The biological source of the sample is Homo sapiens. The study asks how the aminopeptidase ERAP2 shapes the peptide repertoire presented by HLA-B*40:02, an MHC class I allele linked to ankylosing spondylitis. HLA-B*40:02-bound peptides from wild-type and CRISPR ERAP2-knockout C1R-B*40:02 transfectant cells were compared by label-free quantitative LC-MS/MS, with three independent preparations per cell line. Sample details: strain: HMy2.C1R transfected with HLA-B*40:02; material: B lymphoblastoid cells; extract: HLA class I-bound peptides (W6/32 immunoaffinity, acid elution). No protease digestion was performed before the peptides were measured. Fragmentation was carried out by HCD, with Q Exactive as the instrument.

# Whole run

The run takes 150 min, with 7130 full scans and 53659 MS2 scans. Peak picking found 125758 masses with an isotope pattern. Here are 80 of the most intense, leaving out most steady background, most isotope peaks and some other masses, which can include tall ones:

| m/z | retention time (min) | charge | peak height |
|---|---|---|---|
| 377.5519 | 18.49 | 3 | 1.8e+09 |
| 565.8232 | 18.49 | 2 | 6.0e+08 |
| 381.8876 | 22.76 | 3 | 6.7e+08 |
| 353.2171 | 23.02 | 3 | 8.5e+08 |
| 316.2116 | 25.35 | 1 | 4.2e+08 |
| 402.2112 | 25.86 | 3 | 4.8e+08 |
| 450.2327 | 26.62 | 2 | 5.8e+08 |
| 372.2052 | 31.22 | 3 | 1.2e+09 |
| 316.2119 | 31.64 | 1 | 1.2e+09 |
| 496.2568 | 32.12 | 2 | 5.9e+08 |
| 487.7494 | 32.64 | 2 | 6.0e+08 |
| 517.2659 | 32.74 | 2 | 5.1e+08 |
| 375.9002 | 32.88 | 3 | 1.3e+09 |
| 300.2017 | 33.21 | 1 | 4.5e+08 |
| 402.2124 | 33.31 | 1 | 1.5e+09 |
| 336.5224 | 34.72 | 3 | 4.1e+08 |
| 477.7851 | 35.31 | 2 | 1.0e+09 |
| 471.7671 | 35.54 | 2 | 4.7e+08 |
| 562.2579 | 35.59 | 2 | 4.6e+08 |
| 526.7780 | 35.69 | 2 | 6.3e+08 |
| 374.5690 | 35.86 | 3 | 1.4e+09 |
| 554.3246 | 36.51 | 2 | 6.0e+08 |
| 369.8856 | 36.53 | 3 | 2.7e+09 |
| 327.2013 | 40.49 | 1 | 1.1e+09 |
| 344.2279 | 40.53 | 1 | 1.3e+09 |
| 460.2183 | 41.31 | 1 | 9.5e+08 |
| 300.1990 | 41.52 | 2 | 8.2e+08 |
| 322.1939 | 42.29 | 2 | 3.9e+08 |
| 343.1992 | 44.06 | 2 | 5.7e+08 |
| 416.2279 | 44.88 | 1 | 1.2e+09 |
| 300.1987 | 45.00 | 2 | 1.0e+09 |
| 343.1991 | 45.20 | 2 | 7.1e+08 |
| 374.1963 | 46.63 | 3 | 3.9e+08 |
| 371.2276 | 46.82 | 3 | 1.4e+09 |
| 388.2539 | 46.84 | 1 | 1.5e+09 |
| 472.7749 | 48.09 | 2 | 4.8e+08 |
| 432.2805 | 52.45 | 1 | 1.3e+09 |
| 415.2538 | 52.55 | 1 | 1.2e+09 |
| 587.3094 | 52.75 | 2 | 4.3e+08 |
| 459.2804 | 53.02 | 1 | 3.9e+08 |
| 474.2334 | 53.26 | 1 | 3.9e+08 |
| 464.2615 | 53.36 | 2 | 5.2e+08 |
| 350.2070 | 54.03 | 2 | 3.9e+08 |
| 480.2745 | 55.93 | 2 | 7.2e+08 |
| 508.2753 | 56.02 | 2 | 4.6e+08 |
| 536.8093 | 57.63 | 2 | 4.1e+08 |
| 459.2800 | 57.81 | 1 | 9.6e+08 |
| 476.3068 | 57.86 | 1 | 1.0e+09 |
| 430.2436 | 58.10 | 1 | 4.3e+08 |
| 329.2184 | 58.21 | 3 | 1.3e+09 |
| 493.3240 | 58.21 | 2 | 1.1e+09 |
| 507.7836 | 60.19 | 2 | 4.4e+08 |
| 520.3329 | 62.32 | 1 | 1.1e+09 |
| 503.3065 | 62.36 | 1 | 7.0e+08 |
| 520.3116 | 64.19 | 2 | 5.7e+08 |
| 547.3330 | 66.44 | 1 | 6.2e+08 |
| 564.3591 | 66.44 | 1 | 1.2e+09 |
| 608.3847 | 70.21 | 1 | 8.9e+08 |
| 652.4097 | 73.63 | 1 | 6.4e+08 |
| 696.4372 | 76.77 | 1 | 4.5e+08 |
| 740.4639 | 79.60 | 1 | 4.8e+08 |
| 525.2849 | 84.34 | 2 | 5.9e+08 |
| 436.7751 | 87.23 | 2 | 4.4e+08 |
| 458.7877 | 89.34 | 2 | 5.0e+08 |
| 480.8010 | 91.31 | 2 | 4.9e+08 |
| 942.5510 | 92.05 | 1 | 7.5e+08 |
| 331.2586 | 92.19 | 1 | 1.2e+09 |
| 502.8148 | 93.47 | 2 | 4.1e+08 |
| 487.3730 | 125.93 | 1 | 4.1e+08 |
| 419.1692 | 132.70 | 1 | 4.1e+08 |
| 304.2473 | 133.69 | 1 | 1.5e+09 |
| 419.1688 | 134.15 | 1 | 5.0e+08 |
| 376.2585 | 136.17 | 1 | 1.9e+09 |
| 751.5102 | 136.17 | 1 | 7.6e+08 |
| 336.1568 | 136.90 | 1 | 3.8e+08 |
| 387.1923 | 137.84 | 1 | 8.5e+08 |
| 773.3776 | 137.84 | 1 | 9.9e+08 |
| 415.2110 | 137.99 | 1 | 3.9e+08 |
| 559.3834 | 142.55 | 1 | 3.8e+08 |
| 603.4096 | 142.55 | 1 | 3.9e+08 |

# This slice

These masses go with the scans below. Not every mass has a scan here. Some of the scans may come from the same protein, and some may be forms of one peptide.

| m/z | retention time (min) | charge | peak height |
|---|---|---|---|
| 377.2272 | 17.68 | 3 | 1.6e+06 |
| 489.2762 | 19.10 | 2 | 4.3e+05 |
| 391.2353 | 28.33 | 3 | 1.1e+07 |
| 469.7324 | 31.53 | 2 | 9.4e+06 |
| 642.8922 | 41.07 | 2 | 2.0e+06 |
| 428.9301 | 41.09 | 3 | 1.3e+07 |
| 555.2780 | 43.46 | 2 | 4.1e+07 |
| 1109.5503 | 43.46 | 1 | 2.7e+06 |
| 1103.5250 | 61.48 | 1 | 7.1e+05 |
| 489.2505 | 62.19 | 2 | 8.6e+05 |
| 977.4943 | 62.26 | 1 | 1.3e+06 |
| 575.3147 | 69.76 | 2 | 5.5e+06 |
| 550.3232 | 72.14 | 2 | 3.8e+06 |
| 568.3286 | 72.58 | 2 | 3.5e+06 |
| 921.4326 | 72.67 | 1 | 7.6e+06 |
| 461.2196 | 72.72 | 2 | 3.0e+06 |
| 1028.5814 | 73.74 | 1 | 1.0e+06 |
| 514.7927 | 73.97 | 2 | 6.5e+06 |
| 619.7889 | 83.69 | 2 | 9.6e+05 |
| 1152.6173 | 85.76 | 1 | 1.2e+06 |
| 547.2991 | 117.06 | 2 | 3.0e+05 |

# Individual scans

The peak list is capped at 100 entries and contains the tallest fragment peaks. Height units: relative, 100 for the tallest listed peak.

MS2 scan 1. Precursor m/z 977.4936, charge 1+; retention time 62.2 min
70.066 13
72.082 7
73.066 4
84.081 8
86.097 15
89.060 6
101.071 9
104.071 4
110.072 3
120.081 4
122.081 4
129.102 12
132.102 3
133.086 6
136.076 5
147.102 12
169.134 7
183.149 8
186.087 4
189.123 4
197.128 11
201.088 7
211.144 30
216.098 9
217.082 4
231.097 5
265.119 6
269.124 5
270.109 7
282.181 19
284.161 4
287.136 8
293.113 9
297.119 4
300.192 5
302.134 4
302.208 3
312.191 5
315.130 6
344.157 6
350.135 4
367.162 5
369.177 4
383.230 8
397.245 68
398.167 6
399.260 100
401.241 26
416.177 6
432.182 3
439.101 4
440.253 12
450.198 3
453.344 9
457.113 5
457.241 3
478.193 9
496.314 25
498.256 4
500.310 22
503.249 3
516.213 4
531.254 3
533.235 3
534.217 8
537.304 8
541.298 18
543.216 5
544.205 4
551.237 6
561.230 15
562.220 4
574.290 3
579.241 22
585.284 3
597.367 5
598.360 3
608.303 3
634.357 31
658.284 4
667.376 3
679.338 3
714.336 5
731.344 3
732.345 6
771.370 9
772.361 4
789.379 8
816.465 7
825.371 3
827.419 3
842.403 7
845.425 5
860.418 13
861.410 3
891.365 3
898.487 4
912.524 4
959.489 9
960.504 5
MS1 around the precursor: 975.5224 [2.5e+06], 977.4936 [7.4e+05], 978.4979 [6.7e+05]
Identified fragments: y2 +AV (189.123), y3 +L (302.208), y4 +P (399.260), y5 +T (500.310), b2 +YE (293.113), b3 +G (350.135), b4 +Q (478.193), b5 +T (579.241), b7 +PL (789.379), b8 +A (860.418), y7-H2O (667.376), b5-H2O (561.230), b5-NH3 (562.220), b6-H2O (658.284), b7-H2O (771.370), b8-H2O (842.403), a2 (265.119), a4 (450.198), p-H2O (959.489), int(GQT-H2O) (269.124), int(PLA) (282.181), int(GQT) (287.136), int(EGQ-H2O) (297.119), int(TPL) (312.191), int(EGQ) (315.130), int(TPLA) (383.230), int(EGQT) (416.177), int(QTPL) (440.253), imm P (70.066), imm V (72.082), imm L/I (86.097), imm Q (101.071), imm Y (136.076)
Best hit: YEGQTPLAV (confident, 99%)

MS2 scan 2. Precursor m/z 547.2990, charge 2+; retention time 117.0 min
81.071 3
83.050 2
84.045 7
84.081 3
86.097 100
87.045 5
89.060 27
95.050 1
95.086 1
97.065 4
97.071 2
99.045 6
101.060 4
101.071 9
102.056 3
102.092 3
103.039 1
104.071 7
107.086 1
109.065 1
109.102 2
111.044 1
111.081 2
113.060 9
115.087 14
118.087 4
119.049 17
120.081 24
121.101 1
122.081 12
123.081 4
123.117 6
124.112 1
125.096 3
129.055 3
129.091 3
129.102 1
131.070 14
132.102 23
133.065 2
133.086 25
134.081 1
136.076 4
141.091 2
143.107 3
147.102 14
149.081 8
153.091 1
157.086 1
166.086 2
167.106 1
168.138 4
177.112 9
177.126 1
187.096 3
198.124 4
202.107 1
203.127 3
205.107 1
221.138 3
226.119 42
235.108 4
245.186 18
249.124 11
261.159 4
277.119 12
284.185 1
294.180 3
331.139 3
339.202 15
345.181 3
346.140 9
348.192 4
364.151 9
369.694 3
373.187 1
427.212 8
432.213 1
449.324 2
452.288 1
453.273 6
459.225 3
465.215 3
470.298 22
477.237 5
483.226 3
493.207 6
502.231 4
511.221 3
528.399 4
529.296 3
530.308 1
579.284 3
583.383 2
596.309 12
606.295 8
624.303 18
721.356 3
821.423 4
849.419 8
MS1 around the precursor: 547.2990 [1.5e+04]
Identified fragments: y1 +L (132.102), y2 +L (245.186), y4 +PQ (470.298), y5 +L (583.383), b2 +FE (277.119), b3 +S (364.151), b4 +F (511.221), b5 +L (624.303), b6 +P (721.356), b7 +Q (849.419), y4-H2O (452.288), y4-NH3 (453.273), b3-H2O (346.140), b4-H2O (493.207), b5-H2O (606.295), a2 (249.124), a4 (483.226), a5 (596.309), a7 (821.423), int(PQ-CO) (198.124), int(PQ) (226.119), int(SF) (235.108), int(FL) (261.159), int(LPQ) (339.202), int(SFL) (348.192), int(ESFL) (477.237), imm E-H2O (84.045), imm L/I (86.097), imm Q (101.071), imm E (102.056), imm F (120.081)
Best hit: FESFLPQLL (confident, 99%)

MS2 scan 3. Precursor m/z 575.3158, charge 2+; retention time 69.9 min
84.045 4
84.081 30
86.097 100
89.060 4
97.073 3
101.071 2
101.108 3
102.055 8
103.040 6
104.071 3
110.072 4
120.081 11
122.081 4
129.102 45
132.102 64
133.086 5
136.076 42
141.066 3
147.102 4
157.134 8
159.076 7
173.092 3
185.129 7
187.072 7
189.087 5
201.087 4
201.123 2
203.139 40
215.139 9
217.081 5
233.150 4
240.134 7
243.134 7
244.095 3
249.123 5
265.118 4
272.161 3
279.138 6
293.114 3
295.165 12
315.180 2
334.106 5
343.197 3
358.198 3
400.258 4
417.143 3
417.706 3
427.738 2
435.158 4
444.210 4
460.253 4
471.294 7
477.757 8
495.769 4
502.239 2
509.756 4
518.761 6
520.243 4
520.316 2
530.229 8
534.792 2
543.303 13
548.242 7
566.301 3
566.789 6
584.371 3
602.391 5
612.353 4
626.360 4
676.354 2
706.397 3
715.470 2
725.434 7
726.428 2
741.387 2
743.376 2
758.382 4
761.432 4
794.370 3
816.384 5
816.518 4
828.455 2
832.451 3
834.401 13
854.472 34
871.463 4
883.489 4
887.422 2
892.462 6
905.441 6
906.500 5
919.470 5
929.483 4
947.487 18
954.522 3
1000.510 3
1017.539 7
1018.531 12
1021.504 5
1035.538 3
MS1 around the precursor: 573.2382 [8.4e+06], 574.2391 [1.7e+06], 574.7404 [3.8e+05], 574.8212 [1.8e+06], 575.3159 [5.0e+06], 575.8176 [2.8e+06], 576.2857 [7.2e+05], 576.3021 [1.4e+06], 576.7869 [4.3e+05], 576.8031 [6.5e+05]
Identified fragments: y1 +L (132.102), y2 +A (203.139), y6 (602.391), y7 +L (715.470), y8 +T (816.518), b2 +GE (187.072), b3 +M[+15.9949] (334.106), b4 +T (435.158), b5 +L (548.242), b8 +KSA (834.401), b8^2+ (417.706), b9 +L (947.487), b10 +A (1018.531), y2-H2O (185.129), y6-H2O (584.371), b4-H2O (417.143), b5-H2O (530.229), b8-H2O (816.384), b9-CH4SO (883.489), b9-H2O (929.483), b10-CH4SO (954.522), b10-H2O (1000.510), a2 (159.076), a5 (520.243), p-H2O^2+ (566.301), int(TL) (215.139), int(SAL) (272.161), int(SALA) (343.197), int(LKSA) (400.258), imm E-H2O (84.045), imm K-NH3 (84.081), imm L/I (86.097), imm K (101.108), imm E (102.055)
Best hit: GEM[+15.9949]TLKSALAL (confident, 99%)

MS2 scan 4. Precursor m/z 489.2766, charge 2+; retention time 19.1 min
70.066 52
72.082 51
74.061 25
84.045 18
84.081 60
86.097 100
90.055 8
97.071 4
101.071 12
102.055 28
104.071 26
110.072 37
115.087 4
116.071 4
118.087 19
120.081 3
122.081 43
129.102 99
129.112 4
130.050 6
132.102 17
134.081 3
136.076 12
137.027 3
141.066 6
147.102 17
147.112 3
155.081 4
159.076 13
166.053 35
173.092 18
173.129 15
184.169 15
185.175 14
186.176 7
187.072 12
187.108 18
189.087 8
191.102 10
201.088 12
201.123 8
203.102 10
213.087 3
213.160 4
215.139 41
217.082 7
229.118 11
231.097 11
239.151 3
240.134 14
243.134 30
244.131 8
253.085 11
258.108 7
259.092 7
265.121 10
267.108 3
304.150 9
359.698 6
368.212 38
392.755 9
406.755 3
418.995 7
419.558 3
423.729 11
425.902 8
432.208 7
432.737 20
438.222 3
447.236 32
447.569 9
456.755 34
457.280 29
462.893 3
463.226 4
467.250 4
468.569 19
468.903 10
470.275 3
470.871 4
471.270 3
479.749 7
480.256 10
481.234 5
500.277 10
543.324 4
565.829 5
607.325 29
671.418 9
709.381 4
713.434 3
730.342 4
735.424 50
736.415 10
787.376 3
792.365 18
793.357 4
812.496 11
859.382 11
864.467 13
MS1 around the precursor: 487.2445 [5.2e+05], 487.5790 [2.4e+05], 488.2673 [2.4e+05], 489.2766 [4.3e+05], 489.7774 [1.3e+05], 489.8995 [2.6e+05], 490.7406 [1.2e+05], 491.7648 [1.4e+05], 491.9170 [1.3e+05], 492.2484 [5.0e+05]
Identified fragments: y1 +M[+15.9949] (166.053), y2 +V (265.121), y5 +SRV (607.325), y6 +K (735.424), y6^2+ (368.212), y7 +E (864.467), y7^2+ (432.737), b2 +LE (243.134), b6 (713.434), b7 +V (812.496), b7^2+ (406.755), y2-CH4SO (201.123), y5-CH4SO (543.324), y6-CH4SO (671.418), y6-NH3^2+ (359.698), y7-H2O^2+ (423.729), a2 (215.139), p-CH4SO^2+ (457.280), imm V (72.082), imm E-H2O (84.045), imm K-NH3 (84.081), imm L/I (86.097), imm E (102.055)
Best hit: LEKSRVVM[+15.9949] (confident, 99%)

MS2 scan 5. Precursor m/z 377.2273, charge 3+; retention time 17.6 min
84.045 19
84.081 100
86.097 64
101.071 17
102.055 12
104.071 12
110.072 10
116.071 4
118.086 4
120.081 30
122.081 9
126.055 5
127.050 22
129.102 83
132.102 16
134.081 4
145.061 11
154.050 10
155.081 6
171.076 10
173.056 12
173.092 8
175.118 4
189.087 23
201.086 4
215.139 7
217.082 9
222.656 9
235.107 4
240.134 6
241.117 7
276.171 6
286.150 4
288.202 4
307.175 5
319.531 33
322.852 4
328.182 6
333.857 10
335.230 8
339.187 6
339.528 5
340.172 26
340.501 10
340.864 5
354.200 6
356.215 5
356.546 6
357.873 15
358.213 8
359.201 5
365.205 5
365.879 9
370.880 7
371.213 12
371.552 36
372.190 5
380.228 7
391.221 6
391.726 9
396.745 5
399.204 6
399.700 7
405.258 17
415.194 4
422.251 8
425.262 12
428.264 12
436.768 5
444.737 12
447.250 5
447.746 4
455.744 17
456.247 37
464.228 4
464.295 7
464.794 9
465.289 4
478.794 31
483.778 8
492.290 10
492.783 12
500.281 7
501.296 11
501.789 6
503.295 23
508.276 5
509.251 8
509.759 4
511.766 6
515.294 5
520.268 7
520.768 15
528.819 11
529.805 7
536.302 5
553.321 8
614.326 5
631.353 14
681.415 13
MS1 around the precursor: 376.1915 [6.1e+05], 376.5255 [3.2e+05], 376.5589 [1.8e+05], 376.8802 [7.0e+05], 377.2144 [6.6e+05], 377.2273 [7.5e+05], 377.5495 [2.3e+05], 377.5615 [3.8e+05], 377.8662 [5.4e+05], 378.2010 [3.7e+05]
Identified fragments: y1 +L (132.102), y4 +SRQ (503.295), y5 +Q (631.353), y6^2+ +K (380.228), y7^2+ +L (436.768), y8^2+ +E (501.296), y5-NH3 (614.326), y5-H2O^2+ (307.175), y8-H2O^2+ (492.290), y8-NH3^2+ (492.783), b2-H2O (240.134), b2-NH3 (241.117), b3-NH3 (354.200), p-NH3^3+ (371.552), imm E-H2O (84.045), imm K-NH3 (84.081), imm L/I (86.097), imm Q (101.071), imm E (102.055)
Best hit: KELKQSRQL (confident, 99%)

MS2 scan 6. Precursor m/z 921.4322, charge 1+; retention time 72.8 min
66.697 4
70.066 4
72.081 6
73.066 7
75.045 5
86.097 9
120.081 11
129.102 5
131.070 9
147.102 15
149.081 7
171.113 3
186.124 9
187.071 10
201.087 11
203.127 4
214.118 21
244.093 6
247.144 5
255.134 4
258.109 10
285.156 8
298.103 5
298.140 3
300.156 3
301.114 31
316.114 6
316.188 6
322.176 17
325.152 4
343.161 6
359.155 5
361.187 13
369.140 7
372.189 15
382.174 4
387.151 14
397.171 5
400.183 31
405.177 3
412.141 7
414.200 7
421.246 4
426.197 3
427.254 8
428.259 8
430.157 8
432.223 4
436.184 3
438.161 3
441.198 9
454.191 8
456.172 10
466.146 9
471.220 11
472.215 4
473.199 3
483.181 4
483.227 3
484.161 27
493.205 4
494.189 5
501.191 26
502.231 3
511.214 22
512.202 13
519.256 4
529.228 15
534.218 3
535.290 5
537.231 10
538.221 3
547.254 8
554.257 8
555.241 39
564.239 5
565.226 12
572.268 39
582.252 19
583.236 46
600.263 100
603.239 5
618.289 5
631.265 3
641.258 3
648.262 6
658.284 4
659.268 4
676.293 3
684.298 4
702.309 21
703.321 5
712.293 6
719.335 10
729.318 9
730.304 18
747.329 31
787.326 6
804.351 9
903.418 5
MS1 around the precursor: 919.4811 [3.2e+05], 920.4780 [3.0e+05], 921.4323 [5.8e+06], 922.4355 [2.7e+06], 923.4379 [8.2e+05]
Identified fragments: y3 +FGV (322.176), y4 +V (421.246), y5 +N (535.290), b2 +AE (201.087), b3 +G (258.109), b4 +E (387.151), b5 +N (501.191), b6 +V (600.263), b7 +F (747.329), b8 +G (804.351), b4-H2O (369.140), b5-H2O (483.181), b5-NH3 (484.161), b6-H2O (582.252), b6-NH3 (583.236), b7-H2O (729.318), b7-NH3 (730.304), b8-NH3 (787.326), a4 (359.155), a5 (473.199), a6 (572.268), a7 (719.335), p-H2O (903.418), int(EGE-H2O) (298.103), int(GEN) (301.114), int(EGE) (316.114), int(ENV-H2O) (325.152), int(ENV) (343.161), int(NVF) (361.187), int(GENV) (400.183), int(EGEN) (430.157), imm V (72.081), imm F (120.081)
Best hit: AEGENVFGV (confident, 99%)

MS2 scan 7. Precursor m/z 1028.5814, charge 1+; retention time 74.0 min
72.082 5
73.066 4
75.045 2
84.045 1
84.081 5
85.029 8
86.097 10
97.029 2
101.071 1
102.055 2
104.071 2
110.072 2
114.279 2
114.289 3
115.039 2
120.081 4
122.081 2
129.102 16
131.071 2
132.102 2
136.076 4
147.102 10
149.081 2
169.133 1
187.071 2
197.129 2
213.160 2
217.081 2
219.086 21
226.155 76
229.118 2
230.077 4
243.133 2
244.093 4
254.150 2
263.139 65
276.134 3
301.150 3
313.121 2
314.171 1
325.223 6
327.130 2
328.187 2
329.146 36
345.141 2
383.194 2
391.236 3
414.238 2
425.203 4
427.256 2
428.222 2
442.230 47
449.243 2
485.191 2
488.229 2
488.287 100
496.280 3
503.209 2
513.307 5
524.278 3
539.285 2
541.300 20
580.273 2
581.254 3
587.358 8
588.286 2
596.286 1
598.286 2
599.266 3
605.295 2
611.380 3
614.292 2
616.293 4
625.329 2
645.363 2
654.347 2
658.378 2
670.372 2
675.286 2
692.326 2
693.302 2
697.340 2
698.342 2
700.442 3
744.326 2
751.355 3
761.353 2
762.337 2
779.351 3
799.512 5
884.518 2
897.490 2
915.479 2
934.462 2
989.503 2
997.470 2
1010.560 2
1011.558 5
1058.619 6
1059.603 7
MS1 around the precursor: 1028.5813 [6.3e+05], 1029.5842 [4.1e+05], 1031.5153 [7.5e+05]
Identified fragments: y2 +PF (263.139), y3 +K (391.236), y4 +P (488.287), y5 +V (587.358), y6 +L (700.442), y7 +V (799.512), b2 +ND (230.077), b3 +V (329.146), b4 +L (442.230), b5 +V (541.300), b4-NH3 (425.203), b5-NH3 (524.278), a3 (301.150), a4 (414.238), a5 (513.307), p-H2O (1010.560), p-NH3 (1011.558), int(VP-CO) (169.133), int(VP) (197.129), int(VL) (213.160), int(PK) (226.155), int(VPK) (325.223), int(DVL) (328.187), int(DVLV) (427.256), imm V (72.082), imm K-NH3 (84.081), imm L/I (86.097), imm F (120.081)
Best hit: NDVLVPKPF (confident, 99%)

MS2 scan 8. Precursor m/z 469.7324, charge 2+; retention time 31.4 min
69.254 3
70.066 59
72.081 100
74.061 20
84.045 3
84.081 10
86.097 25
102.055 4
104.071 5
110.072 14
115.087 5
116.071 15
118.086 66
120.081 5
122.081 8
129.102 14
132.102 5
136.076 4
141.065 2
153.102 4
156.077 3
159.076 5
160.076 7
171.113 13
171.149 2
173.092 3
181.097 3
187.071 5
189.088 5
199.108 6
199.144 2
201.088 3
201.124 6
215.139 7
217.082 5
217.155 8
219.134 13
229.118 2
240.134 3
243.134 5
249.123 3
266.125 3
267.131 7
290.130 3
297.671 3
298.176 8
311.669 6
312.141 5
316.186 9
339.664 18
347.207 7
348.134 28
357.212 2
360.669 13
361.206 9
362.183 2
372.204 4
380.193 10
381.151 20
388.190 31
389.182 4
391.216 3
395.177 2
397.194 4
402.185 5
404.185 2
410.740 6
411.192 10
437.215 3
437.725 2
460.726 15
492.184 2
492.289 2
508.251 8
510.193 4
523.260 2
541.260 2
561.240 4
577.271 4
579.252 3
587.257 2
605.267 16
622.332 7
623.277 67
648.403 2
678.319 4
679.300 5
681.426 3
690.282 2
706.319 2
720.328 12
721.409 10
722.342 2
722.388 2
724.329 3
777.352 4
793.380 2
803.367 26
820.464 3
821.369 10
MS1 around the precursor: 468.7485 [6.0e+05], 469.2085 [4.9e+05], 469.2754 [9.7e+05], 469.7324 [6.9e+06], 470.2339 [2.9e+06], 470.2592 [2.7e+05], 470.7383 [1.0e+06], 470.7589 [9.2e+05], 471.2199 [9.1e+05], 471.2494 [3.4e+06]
Identified fragments: y1 +V (118.086), y2 +T (219.134), y3 +P (316.186), b2 +LE (243.134), b3 +H (380.193), b4 +G (437.215), b5 +A (508.251), b6 +D (623.277), b6^2+ (312.141), b7 +P (720.328), b7^2+ (360.669), b8 +T (821.369), b8^2+ (411.192), y2-H2O (201.124), y3-H2O (298.176), y6-H2O (541.260), y7-H2O (678.319), y7-H2O^2+ (339.664), y8-H2O^2+ (404.185), b3-H2O (362.183), b6-H2O (605.267), b8-H2O (803.367), b8-H2O^2+ (402.185), a2 (215.139), a8 (793.380), p-H2O^2+ (460.726), int(AD-CO) (159.076), int(PT-CO) (171.113), int(PT-H2O) (181.097), int(AD) (187.071), int(PT) (199.108), int(HGA) (266.125), int(HGAD) (381.151), imm P (70.066), imm V (72.081), imm T (74.061), imm E-H2O (84.045), imm L/I (86.097), imm E (102.055), imm H (110.072)
Best hit: LEHGADPTV (confident, 99%)

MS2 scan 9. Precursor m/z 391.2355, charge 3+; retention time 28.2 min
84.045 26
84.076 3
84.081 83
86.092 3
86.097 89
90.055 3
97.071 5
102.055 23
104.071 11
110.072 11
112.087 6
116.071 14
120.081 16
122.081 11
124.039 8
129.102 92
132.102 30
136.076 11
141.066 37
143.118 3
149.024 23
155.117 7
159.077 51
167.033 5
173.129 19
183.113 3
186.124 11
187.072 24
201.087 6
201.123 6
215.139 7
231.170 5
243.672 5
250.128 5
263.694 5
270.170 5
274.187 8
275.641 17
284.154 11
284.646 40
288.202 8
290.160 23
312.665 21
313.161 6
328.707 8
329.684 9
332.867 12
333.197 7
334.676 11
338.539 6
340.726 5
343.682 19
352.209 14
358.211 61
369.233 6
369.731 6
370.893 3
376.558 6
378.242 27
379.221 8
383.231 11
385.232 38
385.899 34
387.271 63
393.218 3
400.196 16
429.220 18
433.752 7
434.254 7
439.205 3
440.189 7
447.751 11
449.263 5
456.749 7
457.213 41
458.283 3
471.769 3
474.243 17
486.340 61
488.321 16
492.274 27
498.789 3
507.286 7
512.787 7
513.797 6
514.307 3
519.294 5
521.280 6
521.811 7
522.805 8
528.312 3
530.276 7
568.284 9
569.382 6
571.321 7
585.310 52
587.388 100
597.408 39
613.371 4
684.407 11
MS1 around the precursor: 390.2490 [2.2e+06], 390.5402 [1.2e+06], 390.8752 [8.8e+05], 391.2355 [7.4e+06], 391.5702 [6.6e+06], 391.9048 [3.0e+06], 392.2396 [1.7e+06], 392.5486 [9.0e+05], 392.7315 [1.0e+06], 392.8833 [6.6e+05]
Identified fragments: y2 +RV (274.187), y3 +I (387.271), y4 +V (486.340), y4^2+ (243.672), y5 +T (587.388), b3 +REN (400.196), b4 +G (457.213), b5 +K (585.310), b6^2+ +T (343.682), b7^2+ +V (393.218), y5-H2O (569.382), y7-NH3^2+ (378.242), b4-H2O (439.205), b4-NH3 (440.189), b5-NH3 (568.284), b5-H2O^2+ (284.154), b5-NH3^2+ (284.646), b6-H2O^2+ (334.676), b9-NH3^2+ (519.294), a4 (429.220), p-H2O^3+ (385.232), imm E-H2O (84.045), imm K-NH3 (84.081), imm L/I (86.097), imm E (102.055), imm R-NH3 (112.087)
Best hit: RENGKTVIRV (confident, 99%)

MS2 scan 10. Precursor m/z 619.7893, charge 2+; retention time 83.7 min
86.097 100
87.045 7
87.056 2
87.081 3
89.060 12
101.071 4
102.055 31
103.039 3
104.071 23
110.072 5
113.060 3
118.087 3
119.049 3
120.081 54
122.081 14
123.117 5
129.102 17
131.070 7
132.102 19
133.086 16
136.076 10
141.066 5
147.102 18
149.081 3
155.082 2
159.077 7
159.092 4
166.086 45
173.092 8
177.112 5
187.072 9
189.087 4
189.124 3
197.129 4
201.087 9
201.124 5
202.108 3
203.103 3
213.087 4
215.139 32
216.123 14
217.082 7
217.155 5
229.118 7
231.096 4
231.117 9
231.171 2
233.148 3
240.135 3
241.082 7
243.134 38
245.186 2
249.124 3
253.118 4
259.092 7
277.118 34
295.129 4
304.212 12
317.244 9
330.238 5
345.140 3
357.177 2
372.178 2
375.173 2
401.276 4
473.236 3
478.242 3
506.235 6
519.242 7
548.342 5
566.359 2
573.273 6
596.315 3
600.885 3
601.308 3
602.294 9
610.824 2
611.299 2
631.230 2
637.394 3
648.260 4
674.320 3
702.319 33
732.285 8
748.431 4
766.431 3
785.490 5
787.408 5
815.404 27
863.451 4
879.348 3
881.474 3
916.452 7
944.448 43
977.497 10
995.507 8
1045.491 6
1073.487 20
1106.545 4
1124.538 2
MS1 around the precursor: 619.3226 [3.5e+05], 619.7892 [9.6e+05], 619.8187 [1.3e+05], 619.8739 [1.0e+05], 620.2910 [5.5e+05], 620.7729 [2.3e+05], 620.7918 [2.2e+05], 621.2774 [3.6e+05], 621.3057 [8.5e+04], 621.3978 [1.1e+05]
Identified fragments: y1 +F (166.086), y2 +E (295.129), b4 (573.273), b5 +E (702.319), b6 +L (815.404), b7 +E (944.448), b8 +E (1073.487), y2-H2O (277.118), y4-H2O (519.242), a6 (787.408), a7 (916.452), a8 (1045.491), int(ELE) (372.178), imm L/I (86.097), imm E (102.055), imm F (120.081), imm W (159.092)
Best hit: RETWELEEF (confident, 98%)

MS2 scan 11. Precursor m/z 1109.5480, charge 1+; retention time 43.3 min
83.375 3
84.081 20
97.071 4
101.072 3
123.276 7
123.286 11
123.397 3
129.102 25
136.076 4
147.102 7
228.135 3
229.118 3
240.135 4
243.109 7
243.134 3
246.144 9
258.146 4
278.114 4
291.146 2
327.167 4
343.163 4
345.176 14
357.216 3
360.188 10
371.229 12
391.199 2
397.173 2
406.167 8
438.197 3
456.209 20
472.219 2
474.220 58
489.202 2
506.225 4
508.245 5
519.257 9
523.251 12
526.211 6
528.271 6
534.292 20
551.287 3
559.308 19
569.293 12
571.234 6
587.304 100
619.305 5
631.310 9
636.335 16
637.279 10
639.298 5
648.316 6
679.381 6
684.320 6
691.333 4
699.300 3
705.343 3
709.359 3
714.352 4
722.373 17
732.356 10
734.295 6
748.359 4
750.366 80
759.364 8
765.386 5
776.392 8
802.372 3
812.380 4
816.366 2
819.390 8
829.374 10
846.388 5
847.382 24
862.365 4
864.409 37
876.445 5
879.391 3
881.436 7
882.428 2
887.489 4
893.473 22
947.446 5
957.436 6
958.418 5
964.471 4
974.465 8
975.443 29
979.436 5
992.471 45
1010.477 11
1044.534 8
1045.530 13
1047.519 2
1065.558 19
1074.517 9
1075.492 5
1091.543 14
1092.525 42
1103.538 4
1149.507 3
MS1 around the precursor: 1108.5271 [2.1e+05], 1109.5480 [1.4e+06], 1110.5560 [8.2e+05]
Identified fragments: y2 +QV (246.144), y3 +N (360.188), y4 +Y (523.251), y5 +I (636.335), y7 +KE (893.473), b3 +SEK (345.176), b4 +E (474.220), b5 +I (587.304), b6 +Y (750.366), b7 +N (864.409), b8 +Q (992.471), y2-H2O (228.135), y4-NH3 (506.225), y5-NH3 (619.305), y7-NH3 (876.445), b4-H2O (456.209), b5-H2O (569.293), b6-H2O (732.356), b7-NH3 (847.382), b8-H2O (974.465), b8-NH3 (975.443), a5 (559.308), a6 (722.373), a8 (964.471), p-H2O (1091.543), p-NH3 (1092.525), int(EK-H2O) (240.135), int(NQ) (243.109), int(EI) (243.134), int(EK) (258.146), int(YN) (278.114), int(KEI) (371.229), int(IYN) (391.199), int(IYNQ) (519.257), int(KEIY) (534.292), imm K-NH3 (84.081), imm Q (101.072), imm Y (136.076)
Best hit: SEKEIYNQV (confident, 99%)

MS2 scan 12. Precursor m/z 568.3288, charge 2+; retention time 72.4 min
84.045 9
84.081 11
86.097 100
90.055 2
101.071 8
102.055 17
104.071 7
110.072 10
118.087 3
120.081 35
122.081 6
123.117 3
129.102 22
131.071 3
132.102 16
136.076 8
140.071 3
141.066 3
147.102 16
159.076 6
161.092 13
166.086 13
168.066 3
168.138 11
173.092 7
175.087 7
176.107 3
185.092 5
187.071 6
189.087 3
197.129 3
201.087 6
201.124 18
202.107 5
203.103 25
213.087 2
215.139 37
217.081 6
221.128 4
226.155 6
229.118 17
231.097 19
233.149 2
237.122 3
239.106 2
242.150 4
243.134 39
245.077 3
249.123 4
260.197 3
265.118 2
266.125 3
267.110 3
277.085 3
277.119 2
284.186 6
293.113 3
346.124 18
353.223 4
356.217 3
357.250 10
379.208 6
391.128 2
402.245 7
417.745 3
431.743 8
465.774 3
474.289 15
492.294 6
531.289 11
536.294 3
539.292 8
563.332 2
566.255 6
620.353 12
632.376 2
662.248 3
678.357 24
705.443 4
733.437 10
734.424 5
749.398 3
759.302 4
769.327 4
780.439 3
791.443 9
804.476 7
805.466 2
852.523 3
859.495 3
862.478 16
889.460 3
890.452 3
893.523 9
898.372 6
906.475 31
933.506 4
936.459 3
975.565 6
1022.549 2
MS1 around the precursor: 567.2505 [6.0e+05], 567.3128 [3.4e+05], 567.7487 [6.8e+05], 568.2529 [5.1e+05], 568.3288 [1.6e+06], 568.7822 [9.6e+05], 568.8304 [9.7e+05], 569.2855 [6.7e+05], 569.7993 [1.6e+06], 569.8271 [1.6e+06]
Identified fragments: y1 +A (90.055), y2 +A (161.092), y5 +HQI (539.292), y7 +QL (780.439), y8 +L (893.523), y9 +E (1022.549), b2 +LE (243.134), b3 +L (356.217), b6 +QLH (734.424), b7 +Q (862.478), b7^2+ (431.743), b8 +I (975.565), a2 (215.139), int(QLH) (379.208), int(LQLH) (492.294), imm E-H2O (84.045), imm L/I (86.097), imm Q (101.071), imm E (102.055), imm H (110.072)
Best hit: LELQLHQIAA (confident, 99%)

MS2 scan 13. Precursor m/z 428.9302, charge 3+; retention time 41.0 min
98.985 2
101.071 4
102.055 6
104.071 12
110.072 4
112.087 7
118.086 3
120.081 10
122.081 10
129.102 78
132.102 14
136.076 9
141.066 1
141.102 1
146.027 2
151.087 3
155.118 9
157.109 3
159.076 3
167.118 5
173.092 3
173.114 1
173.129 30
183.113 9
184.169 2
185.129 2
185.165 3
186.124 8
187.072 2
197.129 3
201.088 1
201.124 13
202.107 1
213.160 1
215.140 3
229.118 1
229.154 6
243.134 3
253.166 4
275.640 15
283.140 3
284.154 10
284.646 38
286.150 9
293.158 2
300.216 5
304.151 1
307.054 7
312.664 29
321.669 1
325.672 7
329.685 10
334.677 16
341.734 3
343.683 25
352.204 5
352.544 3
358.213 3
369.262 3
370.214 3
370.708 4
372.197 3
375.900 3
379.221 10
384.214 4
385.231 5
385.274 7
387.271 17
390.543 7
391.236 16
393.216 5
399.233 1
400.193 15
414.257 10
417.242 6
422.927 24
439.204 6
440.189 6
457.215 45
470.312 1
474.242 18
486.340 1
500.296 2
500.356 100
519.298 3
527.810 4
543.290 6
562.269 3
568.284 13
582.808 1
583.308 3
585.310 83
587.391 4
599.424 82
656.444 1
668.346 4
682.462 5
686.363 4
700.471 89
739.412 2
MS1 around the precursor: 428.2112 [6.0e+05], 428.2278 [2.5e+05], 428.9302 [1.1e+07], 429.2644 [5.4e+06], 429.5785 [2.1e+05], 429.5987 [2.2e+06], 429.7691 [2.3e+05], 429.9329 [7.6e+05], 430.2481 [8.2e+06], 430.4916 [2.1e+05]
Relative to scan 9, the neutral mass is about 113.08 Da heavier. The peaks in common include scan 9's b3, b4, b5, b6^2+ and b7^2+. Moved by the same mass, divided by the ion's charge: that scan's y2 to 387.271 (y3 here), y3 to 500.356 (y4 here), y4 to 599.424 (y5 here), y4^2+ to 300.216 (y5^2+ here), y5 to 700.471 (y6 here).
Identified fragments: y1 +L (132.102), y3 +RV (387.271), y4 +I (500.356), y5 +V (599.424), y5^2+ (300.216), y6 +T (700.471), b2 +RE (286.150), b3 +N (400.193), b4 +G (457.215), b5 +K (585.310), b5^2+ (293.158), b6 +T (686.363), b6^2+ (343.683), b7^2+ +V (393.216), b9^2+ +IR (527.810), y2-H2O (213.160), y3-H2O (369.262), y6-H2O (682.462), y6-H2O^2+ (341.734), b4-H2O (439.204), b4-NH3 (440.189), b5-NH3 (568.284), b5-H2O^2+ (284.154), b5-NH3^2+ (284.646), b6-H2O (668.346), b6-H2O^2+ (334.677), b7-H2O^2+ (384.214), b9-NH3^2+ (519.298), a3 (372.197), p-H2O^3+ (422.927), int(TV-CO) (173.129), int(TV-H2O) (183.113), int(GK) (186.124), int(TV) (201.124), int(TVIR) (470.312), imm E (102.055), imm R-NH3 (112.087)
Best hit: RENGKTVIRVL (confident, 99%)

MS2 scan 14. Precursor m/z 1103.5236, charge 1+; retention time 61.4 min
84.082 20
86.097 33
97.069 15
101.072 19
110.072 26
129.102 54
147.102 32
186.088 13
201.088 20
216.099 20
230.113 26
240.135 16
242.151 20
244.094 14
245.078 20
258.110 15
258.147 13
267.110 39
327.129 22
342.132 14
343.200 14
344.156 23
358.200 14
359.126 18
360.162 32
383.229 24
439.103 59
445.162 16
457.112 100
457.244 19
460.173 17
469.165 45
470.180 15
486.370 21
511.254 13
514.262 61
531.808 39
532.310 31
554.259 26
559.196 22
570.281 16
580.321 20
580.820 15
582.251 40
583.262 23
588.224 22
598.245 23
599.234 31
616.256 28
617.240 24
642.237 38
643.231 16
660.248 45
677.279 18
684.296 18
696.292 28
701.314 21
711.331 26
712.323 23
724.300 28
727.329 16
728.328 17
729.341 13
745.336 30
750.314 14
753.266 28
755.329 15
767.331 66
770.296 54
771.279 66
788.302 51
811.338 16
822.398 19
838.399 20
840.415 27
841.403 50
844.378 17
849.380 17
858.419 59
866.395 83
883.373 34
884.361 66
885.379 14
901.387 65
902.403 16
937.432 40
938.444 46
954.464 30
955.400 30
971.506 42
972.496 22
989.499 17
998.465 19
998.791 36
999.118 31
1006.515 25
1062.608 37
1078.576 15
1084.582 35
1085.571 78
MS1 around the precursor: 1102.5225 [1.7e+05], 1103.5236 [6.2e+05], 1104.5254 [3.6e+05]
Identified fragments: b2 +AE (201.088), b4 +DE (445.162), b5 +N (559.196), b6 +T (660.248), b7 +Q (788.302), b8 +I (901.387), b6-H2O (642.237), b6-NH3 (643.231), b7-H2O (770.296), b7-NH3 (771.279), b8-H2O (883.373), b8-NH3 (884.361), b9-NH3 (955.400), imm L/I (86.097), imm Q (101.072)
Best hit: AEDENTQIAL (confident, 98%)

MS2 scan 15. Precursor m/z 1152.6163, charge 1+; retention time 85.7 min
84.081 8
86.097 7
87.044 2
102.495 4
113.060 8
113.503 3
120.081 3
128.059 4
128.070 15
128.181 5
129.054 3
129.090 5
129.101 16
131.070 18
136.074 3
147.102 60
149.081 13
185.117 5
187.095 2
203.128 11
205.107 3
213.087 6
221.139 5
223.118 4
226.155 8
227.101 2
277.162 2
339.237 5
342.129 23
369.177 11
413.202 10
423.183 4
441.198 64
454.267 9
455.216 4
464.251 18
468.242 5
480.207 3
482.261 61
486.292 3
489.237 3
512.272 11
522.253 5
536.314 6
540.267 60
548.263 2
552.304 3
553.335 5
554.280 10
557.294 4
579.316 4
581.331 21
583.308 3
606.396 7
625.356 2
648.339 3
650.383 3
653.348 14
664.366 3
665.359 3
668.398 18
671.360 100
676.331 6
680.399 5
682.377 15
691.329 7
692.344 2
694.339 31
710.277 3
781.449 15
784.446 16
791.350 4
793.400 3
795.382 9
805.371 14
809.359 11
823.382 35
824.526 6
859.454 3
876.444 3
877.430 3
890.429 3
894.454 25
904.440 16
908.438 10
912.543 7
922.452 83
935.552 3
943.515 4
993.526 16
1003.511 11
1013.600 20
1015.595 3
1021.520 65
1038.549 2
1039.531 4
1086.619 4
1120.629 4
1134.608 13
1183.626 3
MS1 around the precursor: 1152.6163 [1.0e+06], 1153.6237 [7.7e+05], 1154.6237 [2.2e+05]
Identified fragments: y6 (671.360), y7 +L (784.446), y8 +K (912.543), b3 +[-17.0265]-QEK (369.177), b4 +L (482.261), b5 +P (579.316), b6 +D (694.339), b7 +E (823.382), b8 +V (922.452), b9 +V (1021.520), y6-H2O (653.348), b6-H2O (676.331), b7-H2O (805.371), b8-H2O (904.440), b9-H2O (1003.511), a2 (213.087), a4 (454.267), a8 (894.454), a9 (993.526), p-H2O (1134.608), int(KLP) (339.237), int(PDE) (342.129), int(PDEV) (441.198), int(LPDE) (455.216), int(PDEVV) (540.267), imm K-NH3 (84.081), imm L/I (86.097)
Best hit: [-17.0265]-QEKLPDEVVL (confident, 99%)

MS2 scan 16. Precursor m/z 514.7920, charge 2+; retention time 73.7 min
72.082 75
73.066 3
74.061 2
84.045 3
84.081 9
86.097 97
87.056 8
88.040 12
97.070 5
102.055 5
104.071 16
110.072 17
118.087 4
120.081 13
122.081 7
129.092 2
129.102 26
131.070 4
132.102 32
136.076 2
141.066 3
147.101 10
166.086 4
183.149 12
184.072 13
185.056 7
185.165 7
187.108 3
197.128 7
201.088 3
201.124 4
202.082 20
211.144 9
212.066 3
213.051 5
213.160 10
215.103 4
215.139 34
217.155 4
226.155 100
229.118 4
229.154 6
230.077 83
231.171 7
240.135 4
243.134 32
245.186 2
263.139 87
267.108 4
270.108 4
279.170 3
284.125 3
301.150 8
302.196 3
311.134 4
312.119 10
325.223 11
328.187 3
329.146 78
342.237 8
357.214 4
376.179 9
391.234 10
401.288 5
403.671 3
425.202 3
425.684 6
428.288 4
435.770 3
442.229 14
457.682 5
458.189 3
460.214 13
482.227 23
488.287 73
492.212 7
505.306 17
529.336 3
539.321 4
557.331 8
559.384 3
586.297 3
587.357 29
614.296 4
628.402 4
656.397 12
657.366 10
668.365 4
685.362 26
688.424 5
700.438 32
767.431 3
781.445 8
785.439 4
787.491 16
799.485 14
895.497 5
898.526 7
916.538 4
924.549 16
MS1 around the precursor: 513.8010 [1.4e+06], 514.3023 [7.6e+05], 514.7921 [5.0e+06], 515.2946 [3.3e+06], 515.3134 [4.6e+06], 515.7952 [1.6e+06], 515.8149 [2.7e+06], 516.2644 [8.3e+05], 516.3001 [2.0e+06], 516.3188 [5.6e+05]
The same neutral mass as scan 7, in a different charge state and at about the same time. Shared peaks include that scan's b2, b3, b4, y2, y3, y4, y5 and y6.
Identified fragments: y1 +F (166.086), y2 +P (263.139), y3 +K (391.234), y4 +P (488.287), y5 +V (587.357), y6 +L (700.438), b2 +ND (230.077), b3 +V (329.146), b4 +L (442.229), b2-H2O (212.066), b2-NH3 (213.051), b3-H2O (311.134), b3-NH3 (312.119), b4-NH3 (425.202), a1 (87.056), a2 (202.082), a3 (301.150), int(VL-CO) (185.165), int(DV-CO) (187.108), int(VP) (197.128), int(VL) (213.160), int(DV) (215.103), int(PK) (226.155), int(VPK) (325.223), int(DVL) (328.187), imm V (72.082), imm K-NH3 (84.081), imm L/I (86.097), imm D (88.040), imm F (120.081)
Best hit: NDVLVPKPF (confident, 99%)
Another precursor seems to contribute: LEVEKSLVL, 2+, precursor 515.31. Ions: y1 (132.102), y2 (231.171), b2 (243.134), y5 (559.384), y6 (688.424), y7 (787.491), b8 (898.526), y8 (916.538)

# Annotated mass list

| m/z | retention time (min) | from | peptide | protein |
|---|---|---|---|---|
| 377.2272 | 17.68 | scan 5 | KELKQSRQL | PUM3 |
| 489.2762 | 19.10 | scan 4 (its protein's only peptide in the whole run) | LEKSRVVM[+15.9949] | MYO1F (or a close relative) (rests on one peptide) |
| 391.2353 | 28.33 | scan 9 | RENGKTVIRV | PSMA4 |
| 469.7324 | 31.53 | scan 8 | LEHGADPTV | ASB7 |
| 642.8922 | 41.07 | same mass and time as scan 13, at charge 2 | RENGKTVIRVL | PSMA4 |
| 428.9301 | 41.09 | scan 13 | RENGKTVIRVL | PSMA4 |
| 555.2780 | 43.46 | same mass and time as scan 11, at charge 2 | SEKEIYNQV | CYRIB |
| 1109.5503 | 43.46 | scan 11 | SEKEIYNQV | CYRIB |
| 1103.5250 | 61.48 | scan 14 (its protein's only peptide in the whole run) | AEDENTQIAL | NUBP1 (rests on one peptide) |
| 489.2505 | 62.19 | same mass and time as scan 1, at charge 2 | YEGQTPLAV | ASB7 |
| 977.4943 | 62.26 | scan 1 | YEGQTPLAV | ASB7 |
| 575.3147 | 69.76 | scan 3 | GEM[+15.9949]TLKSALAL | PSMA4 |
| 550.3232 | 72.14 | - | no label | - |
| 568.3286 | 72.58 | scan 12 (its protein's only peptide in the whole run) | LELQLHQIAA | PDCD1LG2 (rests on one peptide) |
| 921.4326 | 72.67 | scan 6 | AEGENVFGV | RPS14 |
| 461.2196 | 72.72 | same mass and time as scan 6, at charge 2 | AEGENVFGV | RPS14 |
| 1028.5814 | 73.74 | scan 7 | NDVLVPKPF | LAS1L |
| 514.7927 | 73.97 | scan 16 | NDVLVPKPF | LAS1L |
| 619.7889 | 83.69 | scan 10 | RETWELEEF | LAS1L |
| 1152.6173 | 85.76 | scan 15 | [-17.0265]-QEKLPDEVVL | FBXO11 |
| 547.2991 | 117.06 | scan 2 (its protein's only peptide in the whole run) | FESFLPQLL | UBE2H (rests on one peptide) |

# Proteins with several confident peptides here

- Scans 1 and 8: 2 peptides of Ankyrin repeat and SOCS box protein 7 (ASB7, Q9H672). These scans cover residues 67-75 and 245-253 of its 318 residues.
- Scans 3, 9 and 13: 3 peptides of Proteasome subunit alpha type-4 (PSMA4, P25789). These scans cover residues 182-192 and 218-228 of its 261 residues.
- Scans 7, 10 and 16: 2 peptides of Ribosomal biogenesis protein LAS1L (LAS1L, Q9Y4W2). These scans cover residues 194-202 and 370-378 of its 734 residues.